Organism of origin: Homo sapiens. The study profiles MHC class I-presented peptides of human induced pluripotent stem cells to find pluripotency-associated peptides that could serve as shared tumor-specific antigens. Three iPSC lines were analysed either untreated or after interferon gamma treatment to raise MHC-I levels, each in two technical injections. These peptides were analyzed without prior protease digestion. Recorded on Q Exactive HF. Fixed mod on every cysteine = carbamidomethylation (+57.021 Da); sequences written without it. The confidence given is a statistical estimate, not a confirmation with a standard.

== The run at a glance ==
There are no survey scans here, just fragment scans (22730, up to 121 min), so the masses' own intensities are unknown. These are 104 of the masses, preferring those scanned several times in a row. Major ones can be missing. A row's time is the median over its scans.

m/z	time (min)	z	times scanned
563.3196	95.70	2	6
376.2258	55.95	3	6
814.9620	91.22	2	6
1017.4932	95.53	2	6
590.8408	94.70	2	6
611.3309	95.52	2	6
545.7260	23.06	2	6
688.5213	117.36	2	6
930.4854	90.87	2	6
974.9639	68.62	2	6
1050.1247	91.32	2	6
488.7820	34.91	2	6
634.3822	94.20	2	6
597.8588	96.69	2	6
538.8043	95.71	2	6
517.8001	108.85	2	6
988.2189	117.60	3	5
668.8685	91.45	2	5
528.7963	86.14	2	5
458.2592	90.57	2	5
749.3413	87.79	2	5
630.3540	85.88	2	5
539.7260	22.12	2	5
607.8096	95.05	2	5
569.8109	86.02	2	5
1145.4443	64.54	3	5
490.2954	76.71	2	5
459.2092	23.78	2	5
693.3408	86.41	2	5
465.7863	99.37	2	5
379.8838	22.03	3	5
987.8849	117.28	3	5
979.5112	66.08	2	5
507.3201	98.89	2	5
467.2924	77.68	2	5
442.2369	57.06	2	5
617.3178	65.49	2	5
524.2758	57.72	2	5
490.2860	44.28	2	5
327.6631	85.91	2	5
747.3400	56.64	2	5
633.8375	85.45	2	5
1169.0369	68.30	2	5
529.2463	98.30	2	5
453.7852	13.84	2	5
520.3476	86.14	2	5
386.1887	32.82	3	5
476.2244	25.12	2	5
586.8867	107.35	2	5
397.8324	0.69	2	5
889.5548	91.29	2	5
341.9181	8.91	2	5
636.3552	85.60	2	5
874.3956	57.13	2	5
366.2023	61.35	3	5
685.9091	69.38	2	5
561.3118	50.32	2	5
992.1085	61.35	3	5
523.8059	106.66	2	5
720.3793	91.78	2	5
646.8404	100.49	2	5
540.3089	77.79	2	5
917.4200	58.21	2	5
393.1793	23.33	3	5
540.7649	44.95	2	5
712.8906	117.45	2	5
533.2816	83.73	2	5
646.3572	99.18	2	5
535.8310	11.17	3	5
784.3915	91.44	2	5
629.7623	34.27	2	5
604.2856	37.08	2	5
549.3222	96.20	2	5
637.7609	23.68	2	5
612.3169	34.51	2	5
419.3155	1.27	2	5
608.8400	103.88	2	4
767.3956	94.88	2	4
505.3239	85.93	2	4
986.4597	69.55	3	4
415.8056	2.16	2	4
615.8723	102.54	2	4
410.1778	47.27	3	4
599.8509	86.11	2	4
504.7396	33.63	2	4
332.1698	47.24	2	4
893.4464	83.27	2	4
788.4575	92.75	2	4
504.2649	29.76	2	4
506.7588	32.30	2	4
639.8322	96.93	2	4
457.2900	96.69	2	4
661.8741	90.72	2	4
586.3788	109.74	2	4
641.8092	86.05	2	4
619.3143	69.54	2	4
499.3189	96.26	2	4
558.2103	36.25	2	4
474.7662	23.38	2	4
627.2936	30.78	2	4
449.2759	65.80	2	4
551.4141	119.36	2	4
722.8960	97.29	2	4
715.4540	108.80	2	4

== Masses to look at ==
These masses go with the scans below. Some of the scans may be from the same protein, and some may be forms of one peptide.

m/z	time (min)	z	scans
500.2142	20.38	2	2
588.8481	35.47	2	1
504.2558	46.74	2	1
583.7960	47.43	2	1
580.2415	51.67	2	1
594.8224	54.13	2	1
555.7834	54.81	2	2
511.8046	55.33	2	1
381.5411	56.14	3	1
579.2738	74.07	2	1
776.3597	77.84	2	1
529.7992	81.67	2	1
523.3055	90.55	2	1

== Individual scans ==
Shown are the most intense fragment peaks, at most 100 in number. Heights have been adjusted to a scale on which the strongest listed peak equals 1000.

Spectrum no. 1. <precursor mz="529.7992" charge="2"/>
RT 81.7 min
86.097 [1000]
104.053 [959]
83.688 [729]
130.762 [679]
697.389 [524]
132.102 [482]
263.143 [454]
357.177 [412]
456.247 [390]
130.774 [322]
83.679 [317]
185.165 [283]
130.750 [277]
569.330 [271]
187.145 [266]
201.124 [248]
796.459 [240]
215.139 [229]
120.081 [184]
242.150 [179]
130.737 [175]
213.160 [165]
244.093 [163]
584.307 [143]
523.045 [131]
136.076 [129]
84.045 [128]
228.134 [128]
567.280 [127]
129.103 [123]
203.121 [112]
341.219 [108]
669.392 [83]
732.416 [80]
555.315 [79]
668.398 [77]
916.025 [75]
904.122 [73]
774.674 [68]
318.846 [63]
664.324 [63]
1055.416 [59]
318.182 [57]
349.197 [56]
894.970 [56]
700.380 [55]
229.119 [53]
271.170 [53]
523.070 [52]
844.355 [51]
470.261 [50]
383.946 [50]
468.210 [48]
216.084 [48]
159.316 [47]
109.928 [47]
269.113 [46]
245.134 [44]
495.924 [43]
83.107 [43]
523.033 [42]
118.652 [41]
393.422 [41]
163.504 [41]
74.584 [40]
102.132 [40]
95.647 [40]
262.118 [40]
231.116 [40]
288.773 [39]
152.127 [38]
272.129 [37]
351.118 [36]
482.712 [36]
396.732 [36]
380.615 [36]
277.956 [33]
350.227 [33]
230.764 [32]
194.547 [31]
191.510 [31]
Candidate sequences:
* VLQDIQVML (confidence 0.99)
Peak identities: 84.045 is imm. Q-NH3, 86.097 is imm. L/I, 104.053 is imm. M, 132.102 is y1, 185.165 is a2, 213.160 is b2, 245.134 is y2-H2O, 263.143 is y2, 341.219 is b3, 357.177 is int. LQD, 456.247 is b4, 470.261 is int. LQDI, 569.330 is b5, 669.392 is a6, 697.389 is b6, 796.459 is b7

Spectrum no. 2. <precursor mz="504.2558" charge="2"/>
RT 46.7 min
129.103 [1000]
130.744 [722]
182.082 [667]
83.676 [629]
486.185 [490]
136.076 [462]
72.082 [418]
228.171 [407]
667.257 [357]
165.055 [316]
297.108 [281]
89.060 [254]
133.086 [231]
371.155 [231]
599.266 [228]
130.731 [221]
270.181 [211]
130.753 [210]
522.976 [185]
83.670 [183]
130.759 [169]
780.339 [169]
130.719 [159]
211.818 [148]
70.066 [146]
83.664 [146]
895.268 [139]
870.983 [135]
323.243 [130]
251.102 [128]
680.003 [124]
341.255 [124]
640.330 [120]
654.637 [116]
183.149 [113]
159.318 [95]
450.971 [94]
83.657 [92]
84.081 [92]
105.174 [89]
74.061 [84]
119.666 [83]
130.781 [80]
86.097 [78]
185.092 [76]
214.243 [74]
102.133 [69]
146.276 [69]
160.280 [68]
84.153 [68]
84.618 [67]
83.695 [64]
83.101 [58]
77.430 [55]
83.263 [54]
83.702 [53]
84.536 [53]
Candidate sequences:
* VKLPSGEDY (confidence 0.95)
Peak identities: 70.066 is imm. P, 72.082 is imm. V, 84.081 is imm. K-NH3, 86.097 is imm. L/I, 136.076 is imm. Y, 182.082 is y1, 228.171 is b2, 297.108 is y2, 323.243 is b3-H2O, 341.255 is b3, 371.155 is int. PSGE, 486.185 is int. PSGED, 667.257 is y6, 780.339 is y7

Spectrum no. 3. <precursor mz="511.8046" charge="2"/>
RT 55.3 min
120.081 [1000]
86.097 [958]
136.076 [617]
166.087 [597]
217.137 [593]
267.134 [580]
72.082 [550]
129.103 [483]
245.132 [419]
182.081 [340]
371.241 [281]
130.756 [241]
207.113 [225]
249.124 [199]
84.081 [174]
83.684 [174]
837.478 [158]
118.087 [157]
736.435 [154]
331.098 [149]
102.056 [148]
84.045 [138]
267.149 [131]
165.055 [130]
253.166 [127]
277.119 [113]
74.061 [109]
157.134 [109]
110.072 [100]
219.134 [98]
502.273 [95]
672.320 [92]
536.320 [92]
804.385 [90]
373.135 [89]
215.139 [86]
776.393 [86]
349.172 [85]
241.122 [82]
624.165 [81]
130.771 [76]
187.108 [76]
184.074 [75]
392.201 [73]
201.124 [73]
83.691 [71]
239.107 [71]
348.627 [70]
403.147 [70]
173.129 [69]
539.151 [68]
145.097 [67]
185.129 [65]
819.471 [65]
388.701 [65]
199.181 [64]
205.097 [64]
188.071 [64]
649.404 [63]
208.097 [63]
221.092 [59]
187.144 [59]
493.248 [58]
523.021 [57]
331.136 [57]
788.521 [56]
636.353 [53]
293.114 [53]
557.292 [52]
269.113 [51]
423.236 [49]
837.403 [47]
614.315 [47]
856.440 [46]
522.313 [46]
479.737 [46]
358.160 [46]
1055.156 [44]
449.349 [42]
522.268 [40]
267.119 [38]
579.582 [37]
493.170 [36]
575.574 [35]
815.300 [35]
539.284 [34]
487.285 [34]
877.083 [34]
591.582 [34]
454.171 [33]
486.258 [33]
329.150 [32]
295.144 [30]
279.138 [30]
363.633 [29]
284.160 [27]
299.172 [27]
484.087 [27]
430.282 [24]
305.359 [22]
Candidate sequences:
* GKTSLITRF (confidence 0.98)
Peak identities: 74.061 is imm. T, 84.081 is imm. K-NH3, 86.097 is imm. L/I, 120.081 is imm. F, 166.087 is y1, 371.241 is int. ITR, 423.236 is y3, 487.285 is b5, 536.320 is y4, 649.404 is y5, 736.435 is y6, 819.471 is y7-H2O, 837.478 is y7

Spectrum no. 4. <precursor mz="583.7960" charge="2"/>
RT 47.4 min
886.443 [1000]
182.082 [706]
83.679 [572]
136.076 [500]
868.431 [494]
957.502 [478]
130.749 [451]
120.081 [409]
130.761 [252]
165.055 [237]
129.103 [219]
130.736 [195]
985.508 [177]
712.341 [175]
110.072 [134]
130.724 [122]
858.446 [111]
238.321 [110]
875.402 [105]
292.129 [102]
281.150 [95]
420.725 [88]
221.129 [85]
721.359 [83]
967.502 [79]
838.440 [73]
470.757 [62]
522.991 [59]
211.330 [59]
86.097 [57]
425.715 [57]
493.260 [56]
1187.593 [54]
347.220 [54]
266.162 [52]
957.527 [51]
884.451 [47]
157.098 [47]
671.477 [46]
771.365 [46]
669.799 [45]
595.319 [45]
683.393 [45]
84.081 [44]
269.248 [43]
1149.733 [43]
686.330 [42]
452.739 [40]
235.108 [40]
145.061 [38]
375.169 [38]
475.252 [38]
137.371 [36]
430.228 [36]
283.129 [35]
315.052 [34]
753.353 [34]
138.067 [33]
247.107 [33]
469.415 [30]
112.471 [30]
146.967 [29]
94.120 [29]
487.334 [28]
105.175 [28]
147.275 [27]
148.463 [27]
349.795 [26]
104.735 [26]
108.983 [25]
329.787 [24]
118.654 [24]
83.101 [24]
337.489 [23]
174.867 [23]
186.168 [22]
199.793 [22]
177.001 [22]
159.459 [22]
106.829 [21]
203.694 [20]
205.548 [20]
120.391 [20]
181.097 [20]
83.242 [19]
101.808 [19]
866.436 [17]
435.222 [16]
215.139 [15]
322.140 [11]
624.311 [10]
Candidate sequences:
* HKVETFSGVY (confidence 0.90)
Peak identities: 84.081 is imm. K-NH3, 110.072 is imm. H, 120.081 is imm. F, 129.103 is int. GV-CO, 136.076 is imm. Y, 145.061 is int. SG, 157.098 is int. GV, 182.082 is y1, 235.108 is int. FS, 266.162 is b2, 281.150 is y2, 292.129 is int. FSG, 347.220 is b3-H2O, 493.260 is b9 2+, 595.319 is b5, 858.446 is a8, 868.431 is b8-H2O, 886.443 is b8, 967.502 is b9-H2O, 985.508 is b9

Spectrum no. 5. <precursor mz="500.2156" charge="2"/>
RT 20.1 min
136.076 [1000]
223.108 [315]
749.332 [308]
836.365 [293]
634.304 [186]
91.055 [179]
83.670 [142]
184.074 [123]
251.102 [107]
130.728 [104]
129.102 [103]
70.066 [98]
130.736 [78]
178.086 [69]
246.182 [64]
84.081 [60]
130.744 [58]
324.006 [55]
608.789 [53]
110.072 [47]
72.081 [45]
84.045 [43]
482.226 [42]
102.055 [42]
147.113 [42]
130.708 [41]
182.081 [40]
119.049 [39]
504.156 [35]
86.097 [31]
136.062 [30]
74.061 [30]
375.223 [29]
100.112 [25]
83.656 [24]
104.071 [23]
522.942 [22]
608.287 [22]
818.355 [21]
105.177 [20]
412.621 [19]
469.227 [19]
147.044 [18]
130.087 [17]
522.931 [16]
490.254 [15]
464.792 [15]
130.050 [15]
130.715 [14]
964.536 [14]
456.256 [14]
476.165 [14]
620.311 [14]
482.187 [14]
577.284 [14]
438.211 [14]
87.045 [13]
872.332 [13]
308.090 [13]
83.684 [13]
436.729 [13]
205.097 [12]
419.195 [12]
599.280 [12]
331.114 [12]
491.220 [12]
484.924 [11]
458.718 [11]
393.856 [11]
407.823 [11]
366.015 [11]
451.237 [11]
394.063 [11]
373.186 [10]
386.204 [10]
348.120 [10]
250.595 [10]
Candidate sequences:
* YSDGSDEVK (confidence 0.99)
Peak identities: 72.081 is imm. V, 84.045 is imm. E-H2O, 84.081 is imm. K-NH3, 102.055 is imm. E, 129.102 is y1-H2O, 130.087 is y1-NH3, 136.076 is imm. Y, 147.113 is y1, 223.108 is a2, 246.182 is y2, 251.102 is b2, 348.120 is b3-H2O, 375.223 is y3, 490.254 is y4, 577.284 is y5, 634.304 is y6, 749.332 is y7, 818.355 is y8-H2O, 836.365 is y8

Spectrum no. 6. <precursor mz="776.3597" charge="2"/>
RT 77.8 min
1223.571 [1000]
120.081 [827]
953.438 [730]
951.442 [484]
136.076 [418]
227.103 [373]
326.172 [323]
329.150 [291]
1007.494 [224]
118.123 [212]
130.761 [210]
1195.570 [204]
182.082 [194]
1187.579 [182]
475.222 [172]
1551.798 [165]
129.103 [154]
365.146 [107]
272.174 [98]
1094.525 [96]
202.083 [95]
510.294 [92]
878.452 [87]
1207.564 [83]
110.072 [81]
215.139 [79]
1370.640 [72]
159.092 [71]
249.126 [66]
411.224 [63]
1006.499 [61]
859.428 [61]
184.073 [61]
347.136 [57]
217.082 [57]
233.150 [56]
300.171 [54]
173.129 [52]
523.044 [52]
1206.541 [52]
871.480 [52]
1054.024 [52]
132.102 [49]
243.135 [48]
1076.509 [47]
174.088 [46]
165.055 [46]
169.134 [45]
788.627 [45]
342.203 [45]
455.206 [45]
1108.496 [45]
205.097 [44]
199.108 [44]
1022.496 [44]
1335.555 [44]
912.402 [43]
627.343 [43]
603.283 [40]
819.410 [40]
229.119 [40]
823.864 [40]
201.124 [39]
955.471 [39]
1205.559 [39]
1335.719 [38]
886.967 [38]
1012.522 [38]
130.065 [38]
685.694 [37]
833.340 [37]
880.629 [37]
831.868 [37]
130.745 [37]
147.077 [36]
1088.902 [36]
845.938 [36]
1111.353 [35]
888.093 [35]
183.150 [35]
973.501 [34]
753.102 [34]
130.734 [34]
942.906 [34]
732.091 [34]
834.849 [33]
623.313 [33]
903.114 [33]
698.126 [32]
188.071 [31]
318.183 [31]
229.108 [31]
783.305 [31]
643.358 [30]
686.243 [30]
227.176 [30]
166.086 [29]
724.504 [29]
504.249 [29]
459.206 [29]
Candidate sequences:
* NSYPRFLESEFY (confidence 0.99)
Peak identities: 120.081 is imm. F, 136.076 is imm. Y, 174.088 is a2, 182.082 is y1, 184.073 is b2-H2O, 202.083 is b2, 329.150 is y2, 347.136 is b3-H2O, 365.146 is b3, 459.206 is int. LESE, 504.249 is b8 2+, 603.283 is b10-H2O 2+, 643.358 is int. PRFLE, 878.452 is b7, 1007.494 is b8, 1076.509 is b9-H2O, 1094.525 is b9, 1187.579 is y9, 1195.570 is a10, 1205.559 is b10-H2O, 1206.541 is b10-NH3, 1223.571 is b10, 1370.640 is b11

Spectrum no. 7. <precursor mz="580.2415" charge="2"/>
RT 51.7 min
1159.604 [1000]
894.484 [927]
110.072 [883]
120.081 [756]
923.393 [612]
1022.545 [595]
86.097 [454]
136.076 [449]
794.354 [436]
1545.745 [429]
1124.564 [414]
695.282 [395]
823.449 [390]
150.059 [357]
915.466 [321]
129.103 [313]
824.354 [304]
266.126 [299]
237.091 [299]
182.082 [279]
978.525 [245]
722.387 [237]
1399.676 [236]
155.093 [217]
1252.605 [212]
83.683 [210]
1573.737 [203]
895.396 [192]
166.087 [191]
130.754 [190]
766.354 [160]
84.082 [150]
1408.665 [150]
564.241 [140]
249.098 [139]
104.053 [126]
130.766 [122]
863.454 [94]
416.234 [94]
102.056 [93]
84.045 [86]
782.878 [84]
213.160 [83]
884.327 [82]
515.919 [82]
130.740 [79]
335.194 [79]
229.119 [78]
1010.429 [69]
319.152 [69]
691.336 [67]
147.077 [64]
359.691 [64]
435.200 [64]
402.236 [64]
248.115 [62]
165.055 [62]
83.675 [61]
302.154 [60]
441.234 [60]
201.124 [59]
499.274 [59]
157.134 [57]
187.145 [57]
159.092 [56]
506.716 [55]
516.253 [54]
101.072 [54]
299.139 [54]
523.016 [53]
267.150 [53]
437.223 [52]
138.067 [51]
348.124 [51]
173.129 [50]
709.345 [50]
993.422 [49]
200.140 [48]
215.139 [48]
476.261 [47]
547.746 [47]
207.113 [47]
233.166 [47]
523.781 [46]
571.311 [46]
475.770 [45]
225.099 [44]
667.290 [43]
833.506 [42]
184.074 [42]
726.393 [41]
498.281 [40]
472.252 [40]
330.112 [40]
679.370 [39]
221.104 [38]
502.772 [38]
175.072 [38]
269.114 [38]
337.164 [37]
Candidate sequences:
* RYDEMVESM (confidence 0.95)
Peak identities: 84.045 is imm. E-H2O, 102.056 is imm. E, 104.053 is imm. M, 136.076 is imm. Y, 150.059 is y1, 237.091 is y2, 348.124 is y3-H2O, 435.200 is b3, 564.241 is b4, 667.290 is a5, 695.282 is b5, 766.354 is a6, 794.354 is b6, 895.396 is a7, 923.393 is b7, 1010.429 is b8
Probable co-eluting peptide: HQAPRQLFY/2 at m/z 580.30, with 182.082 is y1, 266.126 is b2, 337.164 is b3, 726.393 is y5, 823.449 is y6, 894.484 is y7, 978.525 is b8, 1022.545 is y8

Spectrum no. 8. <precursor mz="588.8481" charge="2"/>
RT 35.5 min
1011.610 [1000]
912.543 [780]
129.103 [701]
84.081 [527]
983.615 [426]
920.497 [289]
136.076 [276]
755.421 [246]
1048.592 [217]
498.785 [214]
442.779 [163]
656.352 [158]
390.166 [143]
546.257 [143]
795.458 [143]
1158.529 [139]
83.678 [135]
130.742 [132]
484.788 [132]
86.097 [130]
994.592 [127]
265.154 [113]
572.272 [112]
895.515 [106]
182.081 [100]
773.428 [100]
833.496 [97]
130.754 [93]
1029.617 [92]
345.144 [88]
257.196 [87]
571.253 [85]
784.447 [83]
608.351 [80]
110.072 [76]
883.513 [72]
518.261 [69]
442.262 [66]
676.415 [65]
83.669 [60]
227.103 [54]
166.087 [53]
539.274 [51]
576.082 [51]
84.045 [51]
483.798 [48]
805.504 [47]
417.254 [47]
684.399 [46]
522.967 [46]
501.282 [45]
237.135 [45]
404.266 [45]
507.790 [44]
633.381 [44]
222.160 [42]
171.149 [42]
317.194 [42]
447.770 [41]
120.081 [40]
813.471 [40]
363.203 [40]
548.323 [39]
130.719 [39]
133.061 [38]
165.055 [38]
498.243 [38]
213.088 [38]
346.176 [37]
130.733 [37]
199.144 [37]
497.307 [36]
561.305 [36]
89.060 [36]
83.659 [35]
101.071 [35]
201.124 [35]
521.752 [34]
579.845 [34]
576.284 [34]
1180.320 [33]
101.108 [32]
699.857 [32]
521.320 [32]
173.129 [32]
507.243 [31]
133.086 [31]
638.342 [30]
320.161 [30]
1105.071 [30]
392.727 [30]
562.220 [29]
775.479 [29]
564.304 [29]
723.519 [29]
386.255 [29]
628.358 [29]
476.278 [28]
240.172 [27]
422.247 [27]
Candidate sequences:
* KKFSGKHVVF (confidence 0.99)
Peak identities: 84.081 is imm. K-NH3, 101.108 is a1, 110.072 is imm. H, 120.081 is imm. F, 166.087 is y1, 240.172 is b2-NH3, 257.196 is b2, 265.154 is y2, 363.203 is int. KFS, 386.255 is b3-H2O, 404.266 is b3, 447.770 is b8-H2O 2+, 497.307 is b9-H2O 2+, 501.282 is y4, 548.323 is b5, 579.845 is precursor-H2O 2+, 676.415 is b6, 755.421 is y7-H2O, 773.428 is y7, 795.458 is b7-H2O, 813.471 is b7, 895.515 is b8-NH3, 912.543 is b8, 920.497 is y8, 983.615 is a9, 994.592 is b9-NH3, 1011.610 is b9, 1048.592 is y9

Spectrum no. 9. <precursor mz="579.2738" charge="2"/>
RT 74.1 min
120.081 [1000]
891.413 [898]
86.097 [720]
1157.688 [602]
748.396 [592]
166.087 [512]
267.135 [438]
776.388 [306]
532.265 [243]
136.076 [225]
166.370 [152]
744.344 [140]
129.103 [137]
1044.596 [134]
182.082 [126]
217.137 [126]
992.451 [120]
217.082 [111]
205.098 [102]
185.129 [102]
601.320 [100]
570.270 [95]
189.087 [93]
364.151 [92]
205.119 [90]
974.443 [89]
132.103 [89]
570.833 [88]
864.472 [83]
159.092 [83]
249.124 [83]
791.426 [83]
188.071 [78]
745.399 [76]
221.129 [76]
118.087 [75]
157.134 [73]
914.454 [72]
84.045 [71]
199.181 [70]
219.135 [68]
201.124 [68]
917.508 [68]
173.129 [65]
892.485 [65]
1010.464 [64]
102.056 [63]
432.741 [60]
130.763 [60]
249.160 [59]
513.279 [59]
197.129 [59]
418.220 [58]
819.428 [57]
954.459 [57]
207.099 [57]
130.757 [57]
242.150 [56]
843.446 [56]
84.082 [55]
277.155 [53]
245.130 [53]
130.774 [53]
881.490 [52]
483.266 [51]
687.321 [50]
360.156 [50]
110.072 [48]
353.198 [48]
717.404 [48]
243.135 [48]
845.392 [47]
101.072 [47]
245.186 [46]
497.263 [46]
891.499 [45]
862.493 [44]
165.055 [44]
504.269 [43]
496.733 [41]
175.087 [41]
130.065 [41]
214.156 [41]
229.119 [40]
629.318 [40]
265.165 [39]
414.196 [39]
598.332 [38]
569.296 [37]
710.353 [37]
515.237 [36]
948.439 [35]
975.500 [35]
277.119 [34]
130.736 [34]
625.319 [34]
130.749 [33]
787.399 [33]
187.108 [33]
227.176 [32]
Candidate sequences:
* FGGRNPFDTF (confidence 0.99)
Peak identities: 120.081 is imm. F, 166.087 is y1, 205.098 is b2, 249.124 is y2-H2O, 267.135 is y2, 360.156 is int. PFD, 364.151 is y3-H2O, 418.220 is b4, 496.733 is b9 2+, 504.269 is a5, 515.237 is b5-NH3, 532.265 is b5, 570.270 is precursor-H2O 2+, 601.320 is a6, 629.318 is b6, 748.396 is a7, 776.388 is b7, 891.413 is b8, 974.443 is b9-H2O, 1010.464 is y9

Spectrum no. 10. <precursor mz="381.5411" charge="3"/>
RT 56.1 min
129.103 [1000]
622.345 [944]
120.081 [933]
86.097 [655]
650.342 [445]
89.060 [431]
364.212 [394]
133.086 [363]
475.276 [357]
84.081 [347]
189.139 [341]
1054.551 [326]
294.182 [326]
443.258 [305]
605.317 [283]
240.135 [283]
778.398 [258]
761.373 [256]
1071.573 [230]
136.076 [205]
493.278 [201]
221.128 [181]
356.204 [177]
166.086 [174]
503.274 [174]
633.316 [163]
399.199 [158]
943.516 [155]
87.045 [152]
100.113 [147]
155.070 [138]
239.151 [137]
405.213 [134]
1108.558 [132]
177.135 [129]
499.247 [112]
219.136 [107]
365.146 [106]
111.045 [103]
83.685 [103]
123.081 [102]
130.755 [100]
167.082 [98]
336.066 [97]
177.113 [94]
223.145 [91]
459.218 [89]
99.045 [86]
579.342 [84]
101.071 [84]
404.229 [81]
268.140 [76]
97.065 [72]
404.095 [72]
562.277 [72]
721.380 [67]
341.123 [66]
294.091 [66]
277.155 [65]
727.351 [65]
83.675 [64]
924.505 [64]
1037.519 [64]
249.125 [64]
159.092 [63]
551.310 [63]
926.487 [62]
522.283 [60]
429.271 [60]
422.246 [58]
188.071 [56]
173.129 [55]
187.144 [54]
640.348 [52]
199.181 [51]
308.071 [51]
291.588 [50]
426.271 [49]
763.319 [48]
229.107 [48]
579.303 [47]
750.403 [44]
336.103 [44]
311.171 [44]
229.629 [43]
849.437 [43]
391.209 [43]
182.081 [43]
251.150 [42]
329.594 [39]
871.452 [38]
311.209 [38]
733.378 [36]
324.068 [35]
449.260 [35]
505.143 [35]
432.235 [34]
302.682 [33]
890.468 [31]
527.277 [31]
Candidate sequences:
* AQRFFAQKF (confidence 0.99)
Peak identities: 84.081 is imm. K-NH3, 101.071 is imm. Q, 120.081 is imm. F, 166.086 is y1, 277.155 is y2-NH3, 294.182 is y2, 356.204 is b3, 404.229 is y3-H2O, 405.213 is y3-NH3, 432.235 is int. QRF, 475.276 is a4, 493.278 is y4, 503.274 is b4, 522.283 is int. RFFA, 579.303 is int. QRFF, 622.345 is a5, 633.316 is b5-NH3, 640.348 is y5, 650.342 is b5, 721.380 is b6, 849.437 is b7, 926.487 is y7-NH3, 943.516 is y7, 1054.551 is y8-NH3, 1071.573 is y8

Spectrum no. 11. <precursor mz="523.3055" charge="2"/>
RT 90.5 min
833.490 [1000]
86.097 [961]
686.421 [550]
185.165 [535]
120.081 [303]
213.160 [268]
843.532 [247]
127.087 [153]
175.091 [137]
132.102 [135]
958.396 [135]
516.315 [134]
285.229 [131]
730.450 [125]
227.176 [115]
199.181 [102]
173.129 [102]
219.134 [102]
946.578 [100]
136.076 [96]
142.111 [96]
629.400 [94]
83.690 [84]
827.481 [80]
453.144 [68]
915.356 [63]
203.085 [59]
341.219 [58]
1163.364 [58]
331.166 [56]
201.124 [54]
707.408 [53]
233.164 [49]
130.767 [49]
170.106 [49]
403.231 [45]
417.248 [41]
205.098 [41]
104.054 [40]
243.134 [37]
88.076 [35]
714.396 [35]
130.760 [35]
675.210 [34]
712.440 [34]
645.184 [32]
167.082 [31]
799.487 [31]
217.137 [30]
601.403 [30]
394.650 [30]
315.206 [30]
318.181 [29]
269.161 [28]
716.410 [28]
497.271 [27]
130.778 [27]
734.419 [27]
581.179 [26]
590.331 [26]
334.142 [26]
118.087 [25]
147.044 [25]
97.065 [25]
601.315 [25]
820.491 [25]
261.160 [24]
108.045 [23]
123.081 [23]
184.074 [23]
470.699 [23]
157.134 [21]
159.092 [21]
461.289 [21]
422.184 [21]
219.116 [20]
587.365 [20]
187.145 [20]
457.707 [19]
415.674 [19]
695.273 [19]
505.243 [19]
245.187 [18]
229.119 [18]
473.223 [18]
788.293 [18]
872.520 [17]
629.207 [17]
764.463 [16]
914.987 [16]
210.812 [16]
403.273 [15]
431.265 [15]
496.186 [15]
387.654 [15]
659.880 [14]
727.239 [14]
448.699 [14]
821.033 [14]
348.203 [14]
Candidate sequences:
* AMLERLLSL (confidence 0.99)
Peak identities: 86.097 is imm. L/I, 104.054 is imm. M, 132.102 is y1, 175.091 is a2, 201.124 is y2-H2O, 203.085 is b2, 219.134 is y2, 601.315 is b5, 601.403 is y5, 712.440 is y6-H2O, 714.396 is b6, 730.450 is y6, 799.487 is a7, 827.481 is b7, 843.532 is y7

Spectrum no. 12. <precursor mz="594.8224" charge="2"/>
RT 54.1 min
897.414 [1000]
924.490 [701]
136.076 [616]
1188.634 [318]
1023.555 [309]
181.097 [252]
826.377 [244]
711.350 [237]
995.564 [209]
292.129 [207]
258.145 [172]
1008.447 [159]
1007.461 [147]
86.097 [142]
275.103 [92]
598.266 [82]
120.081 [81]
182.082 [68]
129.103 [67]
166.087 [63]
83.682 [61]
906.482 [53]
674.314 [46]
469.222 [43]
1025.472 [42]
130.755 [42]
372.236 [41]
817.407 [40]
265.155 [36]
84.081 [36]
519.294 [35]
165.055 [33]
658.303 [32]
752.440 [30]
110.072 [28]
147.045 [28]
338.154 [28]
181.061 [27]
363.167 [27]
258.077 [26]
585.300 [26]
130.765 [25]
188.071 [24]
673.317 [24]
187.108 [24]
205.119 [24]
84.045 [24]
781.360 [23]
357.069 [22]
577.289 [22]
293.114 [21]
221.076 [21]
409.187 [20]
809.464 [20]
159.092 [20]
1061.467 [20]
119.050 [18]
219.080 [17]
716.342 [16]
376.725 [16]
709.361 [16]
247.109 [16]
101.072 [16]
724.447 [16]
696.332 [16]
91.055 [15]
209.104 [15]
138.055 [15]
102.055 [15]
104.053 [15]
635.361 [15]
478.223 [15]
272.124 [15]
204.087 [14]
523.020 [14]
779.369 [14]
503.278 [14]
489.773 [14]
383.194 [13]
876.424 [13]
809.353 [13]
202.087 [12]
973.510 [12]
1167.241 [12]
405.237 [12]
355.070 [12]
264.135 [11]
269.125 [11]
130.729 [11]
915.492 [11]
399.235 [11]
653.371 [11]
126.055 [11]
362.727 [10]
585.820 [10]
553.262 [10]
Candidate sequences:
* SKRPPSVGDVF (confidence 0.99)
Peak identities: 84.081 is imm. K-NH3, 120.081 is imm. F, 166.087 is y1, 265.155 is y2, 272.124 is int. VGD, 372.236 is b3, 376.725 is b7 2+, 405.237 is b8 2+, 503.278 is b10-H2O 2+, 553.262 is int. PPSVGD, 585.820 is precursor-H2O 2+, 635.361 is b6-H2O, 653.371 is b6, 724.447 is a7, 752.440 is b7, 809.464 is b8, 817.407 is y8, 906.482 is b9-H2O, 924.490 is b9, 973.510 is y9, 995.564 is a10, 1023.555 is b10, 1188.634 is precursor
Probable co-eluting peptide: YQADIERMY/2 at m/z 594.77, with 182.082 is y1, 292.129 is b2, 363.167 is b3, 469.222 is y3, 598.266 is y4, 711.350 is y5, 826.377 is y6, 876.424 is b7, 897.414 is y7, 1007.461 is b8, 1025.472 is y8

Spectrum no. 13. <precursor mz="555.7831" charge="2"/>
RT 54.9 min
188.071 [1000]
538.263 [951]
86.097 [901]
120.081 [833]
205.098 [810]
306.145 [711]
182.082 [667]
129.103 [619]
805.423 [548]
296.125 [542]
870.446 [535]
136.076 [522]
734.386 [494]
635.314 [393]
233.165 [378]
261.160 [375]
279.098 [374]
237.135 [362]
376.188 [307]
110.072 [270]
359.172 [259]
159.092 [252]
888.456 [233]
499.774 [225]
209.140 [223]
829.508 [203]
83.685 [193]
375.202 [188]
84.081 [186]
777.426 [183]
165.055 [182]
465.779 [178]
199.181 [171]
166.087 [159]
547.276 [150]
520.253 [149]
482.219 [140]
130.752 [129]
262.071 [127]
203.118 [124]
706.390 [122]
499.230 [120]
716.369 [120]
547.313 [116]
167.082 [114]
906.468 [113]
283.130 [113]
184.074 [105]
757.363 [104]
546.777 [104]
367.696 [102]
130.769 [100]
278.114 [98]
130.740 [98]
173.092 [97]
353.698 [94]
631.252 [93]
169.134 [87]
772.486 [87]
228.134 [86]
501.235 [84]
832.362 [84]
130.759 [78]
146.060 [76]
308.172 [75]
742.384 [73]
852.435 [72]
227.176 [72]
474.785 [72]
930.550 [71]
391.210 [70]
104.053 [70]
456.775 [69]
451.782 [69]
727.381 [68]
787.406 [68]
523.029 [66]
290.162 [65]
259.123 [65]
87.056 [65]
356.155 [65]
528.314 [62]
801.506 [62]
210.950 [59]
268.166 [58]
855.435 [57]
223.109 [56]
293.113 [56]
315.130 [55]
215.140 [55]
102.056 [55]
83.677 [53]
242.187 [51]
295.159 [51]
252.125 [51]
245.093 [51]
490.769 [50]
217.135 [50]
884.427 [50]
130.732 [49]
Candidate sequences:
* HVATEPVATW (confidence 0.99)
Peak identities: 102.056 is imm. E, 110.072 is imm. H, 159.092 is imm. W, 205.098 is y1, 209.140 is a2, 237.135 is b2, 268.166 is int. PVA, 290.162 is b3-H2O, 306.145 is y2, 308.172 is b3, 359.172 is y3-H2O, 367.696 is b7 2+, 391.210 is b4-H2O, 520.253 is b5-H2O, 538.263 is b5, 546.777 is precursor-H2O 2+, 547.276 is precursor-NH3 2+, 635.314 is b6, 706.390 is a7, 716.369 is b7-H2O, 734.386 is b7, 777.426 is a8, 787.406 is b8-H2O, 805.423 is b8, 888.456 is b9-H2O, 906.468 is b9

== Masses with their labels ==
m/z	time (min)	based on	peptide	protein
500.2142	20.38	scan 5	YSDGSDEVK	SUGT1
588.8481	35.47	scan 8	KKFSGKHVVF	RPS7
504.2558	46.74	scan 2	VKLPSGEDY	SUGT1
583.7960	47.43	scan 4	HKVETFSGVY	RPS7
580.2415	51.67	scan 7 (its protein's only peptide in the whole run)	RYDEMVESM	YWHAE (rests on one peptide)
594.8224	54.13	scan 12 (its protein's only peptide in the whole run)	SKRPPSVGDVF	FAM193A (rests on one peptide)
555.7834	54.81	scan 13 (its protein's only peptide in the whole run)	HVATEPVATW	DGUOK (rests on one peptide)
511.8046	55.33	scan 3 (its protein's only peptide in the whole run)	GKTSLITRF	RAB6A (or a close relative) (rests on one peptide)
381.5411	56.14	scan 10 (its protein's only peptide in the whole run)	AQRFFAQKF	DENR (rests on one peptide)
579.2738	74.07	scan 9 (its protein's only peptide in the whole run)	FGGRNPFDTF	DNAJB1 (rests on one peptide)
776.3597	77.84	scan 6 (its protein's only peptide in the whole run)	NSYPRFLESEFY	RGS2 (rests on one peptide)
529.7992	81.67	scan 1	VLQDIQVML	MCM5
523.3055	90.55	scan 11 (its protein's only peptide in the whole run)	AMLERLLSL	KIF22 (rests on one peptide)

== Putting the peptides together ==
- Scans 2 and 5: 2 peptides of Protein SGT1 homolog (SUGT1, Q9Y2Z0). These scans cover residues 210-218 and 317-325 of its 365 residues.
- Scans 4 and 8: 2 peptides of Small ribosomal subunit protein eS7 (RPS7, P62081). These scans cover residues 85-94 and 168-177 of its 194 residues.